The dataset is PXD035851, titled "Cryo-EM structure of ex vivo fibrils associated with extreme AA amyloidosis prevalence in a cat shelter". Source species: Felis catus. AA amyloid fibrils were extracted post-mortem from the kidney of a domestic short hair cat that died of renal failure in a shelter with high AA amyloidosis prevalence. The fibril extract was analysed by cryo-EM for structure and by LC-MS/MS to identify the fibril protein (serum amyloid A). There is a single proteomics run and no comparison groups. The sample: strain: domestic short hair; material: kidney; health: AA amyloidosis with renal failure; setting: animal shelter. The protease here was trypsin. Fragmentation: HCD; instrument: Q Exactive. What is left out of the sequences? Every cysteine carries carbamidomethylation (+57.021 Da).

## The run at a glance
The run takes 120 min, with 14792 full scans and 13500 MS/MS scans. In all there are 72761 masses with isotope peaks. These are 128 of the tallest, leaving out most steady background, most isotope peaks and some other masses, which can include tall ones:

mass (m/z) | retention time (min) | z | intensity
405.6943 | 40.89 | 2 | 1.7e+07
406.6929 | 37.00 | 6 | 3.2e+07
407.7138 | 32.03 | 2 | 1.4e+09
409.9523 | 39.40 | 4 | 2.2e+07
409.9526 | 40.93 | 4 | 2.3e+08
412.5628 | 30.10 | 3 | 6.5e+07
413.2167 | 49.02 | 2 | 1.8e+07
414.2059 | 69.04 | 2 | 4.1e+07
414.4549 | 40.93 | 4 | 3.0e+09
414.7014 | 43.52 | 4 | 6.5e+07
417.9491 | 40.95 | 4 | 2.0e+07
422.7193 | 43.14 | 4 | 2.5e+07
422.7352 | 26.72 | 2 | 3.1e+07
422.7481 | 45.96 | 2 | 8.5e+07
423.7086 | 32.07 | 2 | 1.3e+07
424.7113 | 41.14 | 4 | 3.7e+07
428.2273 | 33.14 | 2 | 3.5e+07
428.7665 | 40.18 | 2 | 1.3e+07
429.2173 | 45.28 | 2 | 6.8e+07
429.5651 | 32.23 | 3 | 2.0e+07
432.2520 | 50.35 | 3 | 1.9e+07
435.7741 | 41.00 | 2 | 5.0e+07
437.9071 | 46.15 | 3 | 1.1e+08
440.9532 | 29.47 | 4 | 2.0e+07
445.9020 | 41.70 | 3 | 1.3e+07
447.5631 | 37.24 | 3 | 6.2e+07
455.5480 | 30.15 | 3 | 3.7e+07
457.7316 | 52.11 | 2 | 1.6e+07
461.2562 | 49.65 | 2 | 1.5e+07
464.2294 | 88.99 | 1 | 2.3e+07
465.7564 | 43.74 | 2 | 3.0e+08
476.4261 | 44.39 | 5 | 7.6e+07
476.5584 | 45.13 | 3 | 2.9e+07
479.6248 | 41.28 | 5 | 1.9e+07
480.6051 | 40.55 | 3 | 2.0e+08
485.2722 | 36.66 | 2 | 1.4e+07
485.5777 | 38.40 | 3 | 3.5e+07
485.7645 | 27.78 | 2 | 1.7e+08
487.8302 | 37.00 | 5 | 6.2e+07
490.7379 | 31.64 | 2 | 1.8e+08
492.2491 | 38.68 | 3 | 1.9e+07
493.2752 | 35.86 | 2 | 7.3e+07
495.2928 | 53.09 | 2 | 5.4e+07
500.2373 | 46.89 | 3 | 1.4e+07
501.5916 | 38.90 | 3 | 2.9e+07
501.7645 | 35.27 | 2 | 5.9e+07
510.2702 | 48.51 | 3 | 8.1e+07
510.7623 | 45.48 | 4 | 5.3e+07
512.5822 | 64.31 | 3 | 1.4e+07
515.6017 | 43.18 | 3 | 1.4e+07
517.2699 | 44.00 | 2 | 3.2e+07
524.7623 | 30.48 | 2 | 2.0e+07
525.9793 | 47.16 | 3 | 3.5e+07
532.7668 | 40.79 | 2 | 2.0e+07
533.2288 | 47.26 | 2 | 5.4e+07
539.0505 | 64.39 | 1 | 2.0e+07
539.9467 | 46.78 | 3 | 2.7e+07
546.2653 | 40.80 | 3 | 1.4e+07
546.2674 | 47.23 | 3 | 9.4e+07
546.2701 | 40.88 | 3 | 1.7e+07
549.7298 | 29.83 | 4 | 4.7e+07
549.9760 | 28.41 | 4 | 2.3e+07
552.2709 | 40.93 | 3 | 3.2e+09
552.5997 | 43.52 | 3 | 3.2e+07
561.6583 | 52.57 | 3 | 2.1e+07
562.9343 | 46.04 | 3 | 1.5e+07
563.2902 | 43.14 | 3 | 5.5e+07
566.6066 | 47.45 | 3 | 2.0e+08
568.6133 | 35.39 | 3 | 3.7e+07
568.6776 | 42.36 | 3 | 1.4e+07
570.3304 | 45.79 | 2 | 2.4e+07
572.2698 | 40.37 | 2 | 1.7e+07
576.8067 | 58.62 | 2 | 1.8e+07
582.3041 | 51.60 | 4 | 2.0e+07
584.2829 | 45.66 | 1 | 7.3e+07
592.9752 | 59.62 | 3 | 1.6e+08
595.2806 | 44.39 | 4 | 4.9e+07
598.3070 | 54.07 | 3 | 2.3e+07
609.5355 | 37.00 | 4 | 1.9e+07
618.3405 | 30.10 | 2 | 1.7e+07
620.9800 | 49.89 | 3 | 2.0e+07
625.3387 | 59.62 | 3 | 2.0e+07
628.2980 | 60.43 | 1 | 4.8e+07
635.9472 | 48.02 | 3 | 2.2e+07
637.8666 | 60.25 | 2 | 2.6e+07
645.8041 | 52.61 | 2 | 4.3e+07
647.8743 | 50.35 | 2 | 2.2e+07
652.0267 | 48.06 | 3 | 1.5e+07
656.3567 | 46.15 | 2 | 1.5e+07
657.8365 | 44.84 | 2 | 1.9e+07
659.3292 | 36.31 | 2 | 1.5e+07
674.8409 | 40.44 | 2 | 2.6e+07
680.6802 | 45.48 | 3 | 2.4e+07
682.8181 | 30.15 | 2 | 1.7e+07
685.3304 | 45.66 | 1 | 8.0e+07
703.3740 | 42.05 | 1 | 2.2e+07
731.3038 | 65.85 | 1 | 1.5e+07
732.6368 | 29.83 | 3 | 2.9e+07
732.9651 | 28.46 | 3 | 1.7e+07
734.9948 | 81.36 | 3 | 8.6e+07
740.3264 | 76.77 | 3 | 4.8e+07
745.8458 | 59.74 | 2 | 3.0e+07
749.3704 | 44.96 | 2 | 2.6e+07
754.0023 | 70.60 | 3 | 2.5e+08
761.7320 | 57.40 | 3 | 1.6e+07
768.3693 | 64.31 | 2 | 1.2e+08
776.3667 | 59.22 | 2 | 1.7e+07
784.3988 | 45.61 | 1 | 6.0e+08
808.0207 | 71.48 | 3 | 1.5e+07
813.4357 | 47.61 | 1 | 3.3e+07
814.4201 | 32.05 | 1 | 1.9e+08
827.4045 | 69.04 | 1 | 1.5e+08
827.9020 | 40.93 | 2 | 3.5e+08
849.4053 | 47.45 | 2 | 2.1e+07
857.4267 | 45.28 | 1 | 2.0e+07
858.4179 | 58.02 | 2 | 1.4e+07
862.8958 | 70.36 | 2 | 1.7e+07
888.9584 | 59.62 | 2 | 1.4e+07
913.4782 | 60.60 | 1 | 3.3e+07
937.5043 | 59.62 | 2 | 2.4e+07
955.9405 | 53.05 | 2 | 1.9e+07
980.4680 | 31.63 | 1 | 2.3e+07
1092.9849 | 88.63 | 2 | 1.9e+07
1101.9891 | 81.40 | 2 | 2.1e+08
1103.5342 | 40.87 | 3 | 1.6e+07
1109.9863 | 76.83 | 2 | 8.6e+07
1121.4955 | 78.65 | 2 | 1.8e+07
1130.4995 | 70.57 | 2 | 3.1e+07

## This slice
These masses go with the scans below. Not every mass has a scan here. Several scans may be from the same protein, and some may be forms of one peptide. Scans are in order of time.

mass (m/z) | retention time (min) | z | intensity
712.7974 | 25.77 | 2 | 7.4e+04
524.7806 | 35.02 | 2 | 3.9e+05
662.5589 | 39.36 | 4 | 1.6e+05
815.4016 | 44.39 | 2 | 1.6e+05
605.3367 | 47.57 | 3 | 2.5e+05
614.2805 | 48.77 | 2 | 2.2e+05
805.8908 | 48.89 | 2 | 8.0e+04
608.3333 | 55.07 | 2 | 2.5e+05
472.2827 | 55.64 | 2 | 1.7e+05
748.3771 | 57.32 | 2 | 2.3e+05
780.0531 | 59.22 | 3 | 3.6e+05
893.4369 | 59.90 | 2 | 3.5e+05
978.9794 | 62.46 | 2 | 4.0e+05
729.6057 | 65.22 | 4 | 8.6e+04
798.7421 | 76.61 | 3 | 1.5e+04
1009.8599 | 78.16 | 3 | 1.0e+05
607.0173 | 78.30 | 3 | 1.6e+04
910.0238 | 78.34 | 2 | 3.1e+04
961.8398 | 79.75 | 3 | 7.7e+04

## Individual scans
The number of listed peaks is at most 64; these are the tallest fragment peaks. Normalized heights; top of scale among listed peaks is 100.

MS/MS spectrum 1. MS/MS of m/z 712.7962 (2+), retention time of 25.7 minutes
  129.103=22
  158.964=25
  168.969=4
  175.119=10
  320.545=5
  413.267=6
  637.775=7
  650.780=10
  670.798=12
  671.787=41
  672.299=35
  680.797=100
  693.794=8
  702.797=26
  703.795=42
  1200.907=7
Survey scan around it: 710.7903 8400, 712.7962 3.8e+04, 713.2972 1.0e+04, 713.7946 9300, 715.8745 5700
Interpretation: no confident match

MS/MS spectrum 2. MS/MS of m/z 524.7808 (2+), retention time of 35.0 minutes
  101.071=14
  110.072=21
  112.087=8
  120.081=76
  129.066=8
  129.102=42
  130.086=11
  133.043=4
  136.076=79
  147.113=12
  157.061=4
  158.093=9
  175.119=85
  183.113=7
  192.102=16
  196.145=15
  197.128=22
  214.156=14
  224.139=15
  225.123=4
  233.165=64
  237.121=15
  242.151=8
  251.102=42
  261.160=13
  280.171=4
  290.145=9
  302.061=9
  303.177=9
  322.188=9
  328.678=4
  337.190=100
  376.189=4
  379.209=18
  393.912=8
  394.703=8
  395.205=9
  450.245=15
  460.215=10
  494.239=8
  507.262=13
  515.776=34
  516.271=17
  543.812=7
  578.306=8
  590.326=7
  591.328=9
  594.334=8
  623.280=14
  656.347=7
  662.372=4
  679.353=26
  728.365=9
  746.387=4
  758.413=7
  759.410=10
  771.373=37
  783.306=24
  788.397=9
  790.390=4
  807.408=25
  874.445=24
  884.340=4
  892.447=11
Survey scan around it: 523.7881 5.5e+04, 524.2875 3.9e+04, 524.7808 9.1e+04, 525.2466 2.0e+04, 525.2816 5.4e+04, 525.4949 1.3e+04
Interpretation: QLQTQFQR
Probability: 99%
Explained peaks: 101.07 a1 | 112.09 immonium R-17 | 120.08 immonium F | 158.09 y1-17 | 175.12 y1 | 214.16 a2 | 224.14 b2-18 | 225.12 b2-17 | 242.15 b2 | 303.18 y2 | 395.21 y6-18^2+ | 450.25 y3 | 515.78 prec-18^2+ | 516.27 prec-17^2+ | 578.31 y4 | 679.35 y5 | 728.37 b6-18 | 746.39 b6 | 790.39 y6-17 | 807.41 y6 | 874.45 b7

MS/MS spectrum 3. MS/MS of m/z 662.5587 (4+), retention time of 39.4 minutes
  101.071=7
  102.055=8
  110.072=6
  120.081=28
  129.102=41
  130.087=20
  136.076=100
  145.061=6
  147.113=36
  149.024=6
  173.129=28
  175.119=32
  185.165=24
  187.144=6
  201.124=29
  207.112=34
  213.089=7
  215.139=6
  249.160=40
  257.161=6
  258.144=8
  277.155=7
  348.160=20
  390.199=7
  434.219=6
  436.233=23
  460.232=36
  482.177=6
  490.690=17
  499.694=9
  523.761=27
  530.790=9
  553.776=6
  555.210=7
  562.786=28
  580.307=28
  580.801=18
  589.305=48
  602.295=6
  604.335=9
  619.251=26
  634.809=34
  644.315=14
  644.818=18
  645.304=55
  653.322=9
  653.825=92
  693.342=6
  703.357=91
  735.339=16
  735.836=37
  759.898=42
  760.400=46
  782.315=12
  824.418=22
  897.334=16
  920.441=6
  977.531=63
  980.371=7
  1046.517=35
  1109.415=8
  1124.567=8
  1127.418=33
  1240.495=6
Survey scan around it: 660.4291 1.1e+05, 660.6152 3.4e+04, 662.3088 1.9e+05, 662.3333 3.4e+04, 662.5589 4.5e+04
Interpretation: DGQDHTQDTELVETRPAGDGTFQK selected as M+2
Probability: 90%
Explained peaks: 101.07 immonium Q | 102.06 immonium E | 110.07 immonium H | 120.08 immonium F | 129.10 y1-18 | 130.09 y1-17 | 145.06 a2 | 147.11 y1 | 257.16 y2-18 | 258.14 y2-17 | 490.69 b9-18^2+ | 499.69 b9^2+ | 555.21 b10-18^2+ | 580.31 y5 | 589.31 y11^2+ | 644.82 y12-18^2+ | 645.30 y12-17^2+ | 653.83 y12^2+ | 703.36 y13^2+ | 735.34 y7-17 | 759.90 y14^2+ | 760.40 y14^2+ isotope | 782.32 b7 | 824.42 y15^2+ | 897.33 b8 | 920.44 y9 | 980.37 b9-18 | 1109.42 b10-18 | 1127.42 b10 | 1240.50 b11

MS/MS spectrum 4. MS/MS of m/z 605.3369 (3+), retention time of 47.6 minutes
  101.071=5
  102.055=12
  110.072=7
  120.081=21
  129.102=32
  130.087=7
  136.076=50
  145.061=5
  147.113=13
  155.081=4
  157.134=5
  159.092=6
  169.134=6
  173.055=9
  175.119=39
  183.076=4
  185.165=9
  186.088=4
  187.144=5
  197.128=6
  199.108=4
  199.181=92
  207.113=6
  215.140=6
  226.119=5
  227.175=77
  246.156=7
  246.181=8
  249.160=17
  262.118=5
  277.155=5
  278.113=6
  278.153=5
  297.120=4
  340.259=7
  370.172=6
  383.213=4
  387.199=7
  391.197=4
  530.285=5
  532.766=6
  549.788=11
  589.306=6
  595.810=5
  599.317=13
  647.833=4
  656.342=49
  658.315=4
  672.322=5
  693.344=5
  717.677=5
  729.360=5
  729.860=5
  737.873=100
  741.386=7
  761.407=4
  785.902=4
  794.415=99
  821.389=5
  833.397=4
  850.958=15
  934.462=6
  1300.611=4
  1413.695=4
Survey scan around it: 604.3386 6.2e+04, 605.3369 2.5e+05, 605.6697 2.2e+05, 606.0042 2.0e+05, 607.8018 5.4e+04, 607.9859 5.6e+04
Interpretation: LLIYNVNSRPSGIPDR
Probability: 99%
Explained peaks: 136.08 immonium Y | 145.06 internal SG | 175.12 y1 | 199.18 a2 | 227.18 b2 | 249.16 internal IY-28 | 277.16 internal IY | 278.11 internal YN | 340.26 b3 | 370.17 y3-17 | 387.20 y3 | 391.20 internal IYN | 549.79 y10^2+ | 599.32 y11^2+ | 647.83 y12-17^2+ | 656.34 y12^2+ | 729.36 y13-17^2+ | 729.86 y13-17^2+ isotope | 737.87 y13^2+ | 741.39 y7 | 785.90 y14-17^2+ | 794.42 y14^2+ | 850.96 y15^2+

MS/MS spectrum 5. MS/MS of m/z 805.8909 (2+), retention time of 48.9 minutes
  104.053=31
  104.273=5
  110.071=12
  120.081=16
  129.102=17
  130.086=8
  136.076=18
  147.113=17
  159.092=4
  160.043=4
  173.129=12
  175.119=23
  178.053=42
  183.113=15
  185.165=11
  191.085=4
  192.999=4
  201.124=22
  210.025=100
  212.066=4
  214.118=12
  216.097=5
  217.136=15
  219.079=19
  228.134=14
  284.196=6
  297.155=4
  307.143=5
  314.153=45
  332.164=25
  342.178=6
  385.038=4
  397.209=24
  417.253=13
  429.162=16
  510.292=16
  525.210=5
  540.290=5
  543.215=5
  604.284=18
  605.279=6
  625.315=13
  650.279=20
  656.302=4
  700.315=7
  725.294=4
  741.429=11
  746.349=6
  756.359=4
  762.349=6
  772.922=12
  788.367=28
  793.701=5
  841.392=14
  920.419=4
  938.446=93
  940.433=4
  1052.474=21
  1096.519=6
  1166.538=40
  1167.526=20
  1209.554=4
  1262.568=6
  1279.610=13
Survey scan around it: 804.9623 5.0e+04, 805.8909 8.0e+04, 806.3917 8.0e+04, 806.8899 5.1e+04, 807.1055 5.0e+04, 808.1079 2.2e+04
Interpretation: ISMINNPSEDISYK
Probability: 99%
Explained peaks: 104.05 immonium M | 129.10 y1-18 | 130.09 y1-17 | 136.08 immonium Y | 147.11 y1 | 173.13 a2 | 183.11 b2-18 | 191.09 internal SM-28 | 201.12 b2 | 219.08 internal SM | 228.13 internal IN | 314.15 b3-18 | 332.16 b3 | 342.18 internal INN | 397.21 y3 | 429.16 internal PSED | 510.29 y4 | 625.32 y5 | 656.30 b6-17 | 841.39 y7 | 920.42 y8-18 | 938.45 y8 | 1052.47 y9 | 1166.54 y10 | 1262.57 y11-17 | 1279.61 y11

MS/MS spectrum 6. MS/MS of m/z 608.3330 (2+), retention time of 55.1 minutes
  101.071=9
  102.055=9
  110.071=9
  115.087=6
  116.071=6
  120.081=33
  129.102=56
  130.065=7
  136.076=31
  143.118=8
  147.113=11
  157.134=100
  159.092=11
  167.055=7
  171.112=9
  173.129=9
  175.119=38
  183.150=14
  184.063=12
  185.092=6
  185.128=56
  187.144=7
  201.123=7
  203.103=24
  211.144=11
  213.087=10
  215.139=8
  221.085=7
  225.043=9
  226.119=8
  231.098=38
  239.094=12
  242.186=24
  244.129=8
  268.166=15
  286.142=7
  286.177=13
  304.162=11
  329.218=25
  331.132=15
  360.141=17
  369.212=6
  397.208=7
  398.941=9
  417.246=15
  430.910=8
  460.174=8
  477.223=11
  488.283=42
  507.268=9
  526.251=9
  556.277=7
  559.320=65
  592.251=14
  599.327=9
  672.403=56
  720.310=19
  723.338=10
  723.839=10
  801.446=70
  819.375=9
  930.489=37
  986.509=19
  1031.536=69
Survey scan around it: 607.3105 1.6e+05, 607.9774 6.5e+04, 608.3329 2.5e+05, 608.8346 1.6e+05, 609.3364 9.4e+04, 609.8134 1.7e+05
Interpretation: ALTEELAALER
Probability: 99%
Explained peaks: 102.06 immonium E | 157.13 a2 | 175.12 y1 | 185.13 b2 | 187.14 internal LT-28 | 203.10 internal TE-28 | 213.09 internal TE-18 | 215.14 internal LT | 231.10 internal TE | 268.17 b3-18 | 286.18 b3 | 304.16 y2 | 360.14 internal TEE | 397.21 b4-18 | 417.25 y3 | 488.28 y4 | 507.27 y9-18^2+ | 526.25 b5-18 | 559.32 y5 | 599.33 prec-18^2+ | 672.40 y6 | 801.45 y7 | 930.49 y8 | 1031.54 y9

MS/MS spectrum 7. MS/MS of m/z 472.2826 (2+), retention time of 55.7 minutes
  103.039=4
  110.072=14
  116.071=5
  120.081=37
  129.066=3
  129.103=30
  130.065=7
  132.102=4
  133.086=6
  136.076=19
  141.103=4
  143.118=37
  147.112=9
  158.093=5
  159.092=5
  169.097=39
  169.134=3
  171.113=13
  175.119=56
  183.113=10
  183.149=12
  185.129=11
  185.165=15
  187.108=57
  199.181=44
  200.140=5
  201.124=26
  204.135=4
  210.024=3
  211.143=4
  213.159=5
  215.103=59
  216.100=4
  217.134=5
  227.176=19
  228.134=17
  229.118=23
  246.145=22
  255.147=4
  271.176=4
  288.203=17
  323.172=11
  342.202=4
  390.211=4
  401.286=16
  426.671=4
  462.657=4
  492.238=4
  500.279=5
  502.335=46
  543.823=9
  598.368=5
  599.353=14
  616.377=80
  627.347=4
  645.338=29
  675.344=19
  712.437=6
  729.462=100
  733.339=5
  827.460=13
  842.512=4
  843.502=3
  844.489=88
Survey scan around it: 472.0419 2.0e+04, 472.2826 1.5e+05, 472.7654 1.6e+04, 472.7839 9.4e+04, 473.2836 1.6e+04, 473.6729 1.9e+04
Interpretation: VDLNTLLR
Probability: 99%
Explained peaks: 158.09 y1-17 | 175.12 y1 | 187.11 a2 | 199.18 internal LL-28 | 200.14 internal LN-28 | 201.12 internal DL-28 | 215.10 b2 | 216.10 internal NT | 227.18 internal LL | 228.13 internal LN | 229.12 internal DL | 271.18 y2-17 | 288.20 y2 | 401.29 y3 | 502.34 y4 | 598.37 y5-18 | 599.35 y5-17 | 616.38 y5 | 712.44 y6-17 | 729.46 y6 | 827.46 y7-17 | 844.49 y7

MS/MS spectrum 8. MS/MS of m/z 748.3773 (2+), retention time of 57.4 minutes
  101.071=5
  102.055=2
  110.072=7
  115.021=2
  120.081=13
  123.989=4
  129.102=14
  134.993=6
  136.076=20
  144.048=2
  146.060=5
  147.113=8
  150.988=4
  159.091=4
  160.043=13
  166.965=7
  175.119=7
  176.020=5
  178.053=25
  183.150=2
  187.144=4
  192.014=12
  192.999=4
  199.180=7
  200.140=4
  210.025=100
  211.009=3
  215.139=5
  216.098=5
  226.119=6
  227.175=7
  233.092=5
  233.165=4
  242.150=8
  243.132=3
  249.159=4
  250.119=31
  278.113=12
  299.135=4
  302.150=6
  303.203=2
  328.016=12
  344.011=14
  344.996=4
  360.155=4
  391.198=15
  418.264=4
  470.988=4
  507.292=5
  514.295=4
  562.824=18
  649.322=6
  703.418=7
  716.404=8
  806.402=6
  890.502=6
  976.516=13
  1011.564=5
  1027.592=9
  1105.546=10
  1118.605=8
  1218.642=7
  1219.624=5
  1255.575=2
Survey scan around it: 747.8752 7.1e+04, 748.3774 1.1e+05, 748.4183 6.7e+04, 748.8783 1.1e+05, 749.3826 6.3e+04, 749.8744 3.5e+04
Interpretation: NYLEGLCVESLAK
Probability: 99%
Explained peaks: 102.06 immonium E | 129.10 y1-18 | 136.08 immonium Y | 147.11 y1 | 200.14 y2-18 | 250.12 a2 | 278.11 b2 | 391.20 b3 | 418.26 y4 | 806.40 y7 | 976.52 y9 | 1105.55 y10 | 1218.64 y11

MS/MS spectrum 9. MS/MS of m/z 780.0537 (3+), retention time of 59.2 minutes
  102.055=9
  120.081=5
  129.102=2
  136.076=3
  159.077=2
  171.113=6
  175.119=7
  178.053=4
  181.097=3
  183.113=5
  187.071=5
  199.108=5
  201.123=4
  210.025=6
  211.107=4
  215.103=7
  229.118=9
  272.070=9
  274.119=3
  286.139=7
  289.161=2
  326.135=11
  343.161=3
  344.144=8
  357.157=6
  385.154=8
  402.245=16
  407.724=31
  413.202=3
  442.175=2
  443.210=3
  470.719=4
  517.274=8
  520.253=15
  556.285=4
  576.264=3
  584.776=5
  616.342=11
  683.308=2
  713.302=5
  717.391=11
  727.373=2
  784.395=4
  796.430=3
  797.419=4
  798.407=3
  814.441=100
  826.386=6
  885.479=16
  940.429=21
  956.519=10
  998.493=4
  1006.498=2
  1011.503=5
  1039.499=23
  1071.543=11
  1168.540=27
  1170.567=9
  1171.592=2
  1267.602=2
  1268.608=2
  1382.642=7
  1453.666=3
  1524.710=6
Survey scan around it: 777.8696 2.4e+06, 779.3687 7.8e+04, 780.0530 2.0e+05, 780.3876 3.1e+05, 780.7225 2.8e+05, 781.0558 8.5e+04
Interpretation: CQ[-17.0265]LGDRLNVEVDAAPTVDLNR
Probability: 75%
Explained peaks: 102.06 immonium E | 159.08 internal DA-28 | 171.11 internal LG | 175.12 y1 | 181.10 internal PT-18 | 183.11 internal TV-18 | 187.07 internal DA | 199.11 internal PT | 201.12 internal TV | 211.11 internal VE-18 | 215.10 internal VD | 229.12 internal VE | 272.07 b2 | 286.14 internal LGD | 289.16 y2 | 326.14 internal EVD-18 | 343.16 internal NVE | 344.14 internal EVD | 357.16 b6^2+ | 385.15 b3 | 402.25 y3 | 407.72 y7^2+ | 413.20 internal PTVD | 442.18 b4 | 443.21 internal VEVD | 470.72 b8^2+ | 517.27 y4 | 520.25 b9^2+ | 576.26 b10-17^2+ | 584.78 b10^2+ | 616.34 y5 | 683.31 b12-17^2+ | 713.30 b6 | 717.39 y6 | 796.43 y7-18 | 797.42 y7-17 | 814.44 y7 | 826.39 b7 | 885.48 y8 | 940.43 b8 | 956.52 y9 | 1011.50 a9 | 1039.50 b9 | 1071.54 y10 | 1168.54 b10 | 1267.60 b11 | 1268.61 b11 isotope | 1382.64 b12 | 1453.67 b13 | 1524.71 b14

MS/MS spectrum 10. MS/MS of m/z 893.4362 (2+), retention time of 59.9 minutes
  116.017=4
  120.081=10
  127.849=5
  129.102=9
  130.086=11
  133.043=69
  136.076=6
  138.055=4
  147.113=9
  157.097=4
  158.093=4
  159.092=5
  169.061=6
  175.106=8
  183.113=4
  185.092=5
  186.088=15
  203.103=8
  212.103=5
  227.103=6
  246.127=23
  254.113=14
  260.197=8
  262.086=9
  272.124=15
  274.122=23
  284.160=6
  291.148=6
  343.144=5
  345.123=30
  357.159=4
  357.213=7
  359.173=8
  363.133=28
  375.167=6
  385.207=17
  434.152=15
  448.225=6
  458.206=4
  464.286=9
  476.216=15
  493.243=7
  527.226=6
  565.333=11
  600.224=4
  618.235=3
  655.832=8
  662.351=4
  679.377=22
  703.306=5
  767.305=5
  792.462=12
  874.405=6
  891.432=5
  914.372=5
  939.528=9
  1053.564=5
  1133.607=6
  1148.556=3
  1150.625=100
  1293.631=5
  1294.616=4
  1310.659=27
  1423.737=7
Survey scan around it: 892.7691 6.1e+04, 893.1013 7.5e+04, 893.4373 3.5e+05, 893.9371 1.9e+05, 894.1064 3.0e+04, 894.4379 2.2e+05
Interpretation: TTCLCPNFINTGFIK
Probability: 99%
Explained peaks: 120.08 immonium F | 129.10 y1-18 | 130.09 y1-17 | 133.04 immonium C(cam) | 147.11 y1 | 175.11 a2 | 185.09 b2-18 | 203.10 b2 | 212.10 internal PN | 246.13 internal CL-28 | 260.20 y2 | 262.09 internal TC | 274.12 internal CL | 345.12 b3-18 | 357.16 internal TCL-18 | 359.17 internal PNF | 363.13 b3 | 375.17 internal TCL | 434.15 internal CLC | 448.23 a4 | 458.21 b4-18 | 464.29 y4 | 476.22 b4 | 565.33 y5 | 618.24 b5-18 | 655.83 y11^2+ | 662.35 y6-17 | 679.38 y6 | 792.46 y7 | 939.53 y8 | 1053.56 y9 | 1133.61 y10-17 | 1150.63 y10 | 1293.63 y11-17 | 1310.66 y11 | 1423.74 y12

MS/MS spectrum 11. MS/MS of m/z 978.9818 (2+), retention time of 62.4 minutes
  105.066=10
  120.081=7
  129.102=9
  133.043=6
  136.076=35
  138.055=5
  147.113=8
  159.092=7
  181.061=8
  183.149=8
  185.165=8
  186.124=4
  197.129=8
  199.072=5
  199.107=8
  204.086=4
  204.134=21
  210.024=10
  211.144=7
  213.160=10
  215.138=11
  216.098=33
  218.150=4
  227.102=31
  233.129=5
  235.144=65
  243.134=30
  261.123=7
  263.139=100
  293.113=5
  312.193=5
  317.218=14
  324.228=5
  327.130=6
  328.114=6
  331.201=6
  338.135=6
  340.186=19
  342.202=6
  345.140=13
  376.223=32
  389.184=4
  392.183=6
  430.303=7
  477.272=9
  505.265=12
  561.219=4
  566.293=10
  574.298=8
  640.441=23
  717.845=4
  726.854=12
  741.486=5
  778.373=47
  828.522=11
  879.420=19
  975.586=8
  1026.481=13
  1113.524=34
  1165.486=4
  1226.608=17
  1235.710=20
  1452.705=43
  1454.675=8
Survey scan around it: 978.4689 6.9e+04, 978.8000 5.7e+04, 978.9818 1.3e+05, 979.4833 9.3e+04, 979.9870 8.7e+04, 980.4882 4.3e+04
Interpretation: YVLEPEISFTPDNSFAK
Probability: 99%
Explained peaks: 120.08 immonium F | 129.10 y1-18 | 136.08 immonium Y | 147.11 y1 | 185.17 internal VL-28 | 199.11 internal TP | 213.16 internal VL | 215.14 internal LE-28 | 218.15 y2 | 227.10 internal EP | 235.14 a2 | 243.13 internal LE | 263.14 b2 | 327.13 internal PDN | 340.19 internal LEP | 342.20 internal VLE | 376.22 b3 | 477.27 a4 | 505.27 b4 | 566.29 y5 | 717.85 y13-18^2+ | 726.85 y13^2+ | 778.37 y7 | 879.42 y8 | 1026.48 y9 | 1113.52 y10 | 1226.61 y11 | 1452.71 y13

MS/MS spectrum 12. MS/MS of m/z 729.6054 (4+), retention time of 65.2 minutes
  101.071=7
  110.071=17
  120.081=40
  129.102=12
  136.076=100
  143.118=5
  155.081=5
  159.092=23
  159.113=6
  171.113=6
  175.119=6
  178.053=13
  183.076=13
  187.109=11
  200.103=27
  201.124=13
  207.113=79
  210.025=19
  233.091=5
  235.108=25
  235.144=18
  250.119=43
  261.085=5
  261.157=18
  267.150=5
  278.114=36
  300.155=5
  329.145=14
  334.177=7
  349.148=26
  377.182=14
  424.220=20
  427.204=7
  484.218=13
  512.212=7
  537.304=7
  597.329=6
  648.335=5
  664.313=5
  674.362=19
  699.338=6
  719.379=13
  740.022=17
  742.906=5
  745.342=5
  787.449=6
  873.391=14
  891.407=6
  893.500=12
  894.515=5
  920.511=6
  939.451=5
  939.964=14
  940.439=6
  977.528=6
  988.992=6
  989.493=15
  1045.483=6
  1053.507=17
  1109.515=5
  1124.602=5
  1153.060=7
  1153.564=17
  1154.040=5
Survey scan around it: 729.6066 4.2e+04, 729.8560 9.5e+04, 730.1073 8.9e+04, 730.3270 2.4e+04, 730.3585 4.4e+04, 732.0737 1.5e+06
Interpretation: AYNYVAQEVDDYHAFQTLIHIYNK
Probability: 99%
Explained peaks: 101.07 immonium Q | 110.07 immonium H | 120.08 immonium F | 129.10 y1-18 | 136.08 immonium Y | 143.12 internal VA-28 | 171.11 internal VA | 200.10 internal AQ | 207.11 a2 | 235.11 b2 | 250.12 internal YN-28 | 261.16 y2 | 278.11 internal YN | 329.15 internal AQE | 334.18 internal YVA | 349.15 b3 | 377.18 internal NYV | 424.22 y3 | 484.22 a4 | 512.21 b4 | 537.30 y4 | 664.31 b6-18 | 674.36 y5 | 742.91 y12^2+ | 787.45 y6 | 939.45 y15^2+ | 988.99 y16^2+ | 1053.51 y17^2+ | 1153.06 y19^2+ | 1153.56 y19^2+ isotope

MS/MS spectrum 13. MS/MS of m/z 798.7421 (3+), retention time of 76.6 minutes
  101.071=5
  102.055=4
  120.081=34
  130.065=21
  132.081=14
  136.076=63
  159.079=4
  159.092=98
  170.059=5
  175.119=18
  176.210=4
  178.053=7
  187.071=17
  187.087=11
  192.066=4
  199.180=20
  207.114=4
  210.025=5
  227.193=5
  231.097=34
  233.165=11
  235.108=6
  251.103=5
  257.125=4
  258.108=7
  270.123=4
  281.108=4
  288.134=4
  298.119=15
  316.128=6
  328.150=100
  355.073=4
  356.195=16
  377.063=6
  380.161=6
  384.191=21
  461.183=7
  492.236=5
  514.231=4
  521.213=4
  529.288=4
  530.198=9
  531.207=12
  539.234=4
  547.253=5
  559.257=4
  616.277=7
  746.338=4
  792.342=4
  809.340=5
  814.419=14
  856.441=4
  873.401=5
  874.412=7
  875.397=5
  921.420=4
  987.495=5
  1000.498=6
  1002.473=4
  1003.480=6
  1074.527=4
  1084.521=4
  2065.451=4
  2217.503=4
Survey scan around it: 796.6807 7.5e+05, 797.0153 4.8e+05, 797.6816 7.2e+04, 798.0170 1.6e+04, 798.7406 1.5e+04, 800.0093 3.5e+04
Interpretation: none found

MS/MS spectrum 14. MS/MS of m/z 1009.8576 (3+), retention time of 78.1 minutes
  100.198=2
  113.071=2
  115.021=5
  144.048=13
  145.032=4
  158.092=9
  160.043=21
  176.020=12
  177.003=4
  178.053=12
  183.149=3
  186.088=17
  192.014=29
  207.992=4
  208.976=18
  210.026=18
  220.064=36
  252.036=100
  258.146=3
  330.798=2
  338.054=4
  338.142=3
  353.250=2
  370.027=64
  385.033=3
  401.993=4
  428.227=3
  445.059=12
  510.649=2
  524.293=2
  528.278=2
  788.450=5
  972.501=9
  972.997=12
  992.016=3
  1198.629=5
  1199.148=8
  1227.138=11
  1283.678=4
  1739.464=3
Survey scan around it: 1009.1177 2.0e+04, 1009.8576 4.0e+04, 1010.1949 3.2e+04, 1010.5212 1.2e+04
Interpretation: NASTSLGPILEPEEVVDKLMDGILTEQK selected as M+1
Probability: 60%
Explained peaks: 158.09 a2 | 186.09 b2 | 258.15 y2-17 | 788.45 y7 | 972.50 y17^2+ | 973.00 y17^2+ isotope | 1198.63 y21^2+ | 1227.14 y22^2+ | 1283.68 y23^2+

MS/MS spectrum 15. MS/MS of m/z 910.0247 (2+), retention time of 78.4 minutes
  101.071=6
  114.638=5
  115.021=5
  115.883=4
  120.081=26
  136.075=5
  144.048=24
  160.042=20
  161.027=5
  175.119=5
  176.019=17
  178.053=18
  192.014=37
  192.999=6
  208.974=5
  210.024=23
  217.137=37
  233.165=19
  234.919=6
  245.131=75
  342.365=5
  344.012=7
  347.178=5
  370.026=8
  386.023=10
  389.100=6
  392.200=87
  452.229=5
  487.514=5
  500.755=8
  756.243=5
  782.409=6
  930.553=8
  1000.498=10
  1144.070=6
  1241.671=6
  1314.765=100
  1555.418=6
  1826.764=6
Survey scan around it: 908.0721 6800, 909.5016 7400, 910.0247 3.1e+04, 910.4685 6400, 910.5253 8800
Interpretation: MIFIPSSISLLTVLER
Probability: 90%
Explained peaks: 120.08 immonium F | 175.12 y1 | 217.14 a2 | 245.13 b2 | 392.20 b3 | 930.55 y8 | 1314.77 y12

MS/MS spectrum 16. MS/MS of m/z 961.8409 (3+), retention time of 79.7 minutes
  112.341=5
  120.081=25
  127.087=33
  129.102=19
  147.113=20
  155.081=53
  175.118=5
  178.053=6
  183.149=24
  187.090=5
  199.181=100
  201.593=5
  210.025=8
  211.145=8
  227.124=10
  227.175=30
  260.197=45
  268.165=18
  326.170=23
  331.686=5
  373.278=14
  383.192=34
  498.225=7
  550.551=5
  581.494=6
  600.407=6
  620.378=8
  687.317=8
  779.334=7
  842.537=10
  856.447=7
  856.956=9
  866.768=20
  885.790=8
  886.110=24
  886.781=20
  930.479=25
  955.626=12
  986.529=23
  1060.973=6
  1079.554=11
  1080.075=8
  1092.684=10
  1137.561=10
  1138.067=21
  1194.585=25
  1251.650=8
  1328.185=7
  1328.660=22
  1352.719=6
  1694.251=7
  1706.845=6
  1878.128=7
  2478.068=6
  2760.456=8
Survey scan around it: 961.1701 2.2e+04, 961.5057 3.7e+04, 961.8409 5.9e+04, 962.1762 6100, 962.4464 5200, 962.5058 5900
Interpretation: IIGPLDDGELFNQDDFHLLENIILK selected as M+2
Probability: 99%
Explained peaks: 120.08 immonium F | 127.09 internal GP-28 | 129.10 y1-18 | 147.11 y1 | 155.08 internal GP | 183.15 internal PL-28 | 199.18 a2 | 211.15 internal PL | 227.18 b2 | 260.20 y2 | 268.17 internal IGP | 326.17 internal PLD | 373.28 y3 | 383.19 internal GPLD | 600.41 y5 | 620.38 y10^2+ | 842.54 y7 | 856.45 y14^2+ | 856.96 y14^2+ isotope | 866.77 y22^3+ | 955.63 y8 | 986.53 y16^2+ | 1079.55 y18^2+ | 1092.68 y9 | 1194.59 y20^2+ | 1328.19 y23^2+

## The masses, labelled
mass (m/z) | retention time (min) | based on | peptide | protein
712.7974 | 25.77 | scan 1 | unknown | -
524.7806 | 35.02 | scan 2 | QLQTQFQR | UGGT1
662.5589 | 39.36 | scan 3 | DGQDHTQDTELVETRPAGDGTFQK selected as M+2 | FLAI-E
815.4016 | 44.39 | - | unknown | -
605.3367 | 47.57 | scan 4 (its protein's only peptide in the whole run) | LLIYNVNSRPSGIPDR | Ig lambda variable (A0A291NHA0) (rests on one peptide)
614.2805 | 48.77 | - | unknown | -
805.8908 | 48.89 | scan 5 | ISMINNPSEDISYK | UGGT1
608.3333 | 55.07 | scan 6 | ALTEELAALER | HSD17B11
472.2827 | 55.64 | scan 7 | VDLNTLLR | a variant or close relative of FLAI-E
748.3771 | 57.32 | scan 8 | NYLEGLCVESLAK | FLAI-E
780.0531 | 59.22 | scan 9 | CQ[-17.0265]LGDRLNVEVDAAPTVDLNR (uncertain) | -
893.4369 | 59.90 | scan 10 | TTCLCPNFINTGFIK | HSD17B11
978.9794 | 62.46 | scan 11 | YVLEPEISFTPDNSFAK | UGGT1
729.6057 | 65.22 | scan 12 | AYNYVAQEVDDYHAFQTLIHIYNK | UGGT1
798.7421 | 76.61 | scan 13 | unknown | -
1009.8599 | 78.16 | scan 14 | NASTSLGPILEPEEVVDKLMDGILTEQK selected as M+1 (uncertain) | HSD17B11, if the peptide is right
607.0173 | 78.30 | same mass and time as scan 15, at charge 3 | MIFIPSSISLLTVLER | HSD17B11
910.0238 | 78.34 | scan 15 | MIFIPSSISLLTVLER | HSD17B11
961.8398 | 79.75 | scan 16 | IIGPLDDGELFNQDDFHLLENIILK selected as M+2 | UGGT1

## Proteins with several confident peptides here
- Scans 2, 5, 11, 12 and 16: 5 peptides of UDP-glucose glycoprotein glucosyltransferase 1 (UGGT1, A0ABI7YAP5). These scans cover residues 554-577, 793-806, 899-923, 1039-1055 and 1523-1530 of its 1556 residues.
- Scans 3, 7 and 8: 3 peptides of MHC class I antigen (FLAI-E, A0A7H1MG07) or of its close relatives.
- Scans 6, 10 and 15: 3 peptides of Estradiol 17-beta-dehydrogenase 11 (HSD17B11, A0ABI7YRL8). These scans cover residues 198-208, 213-227 and 256-271 of its 309 residues. Scan 14 may belong here too.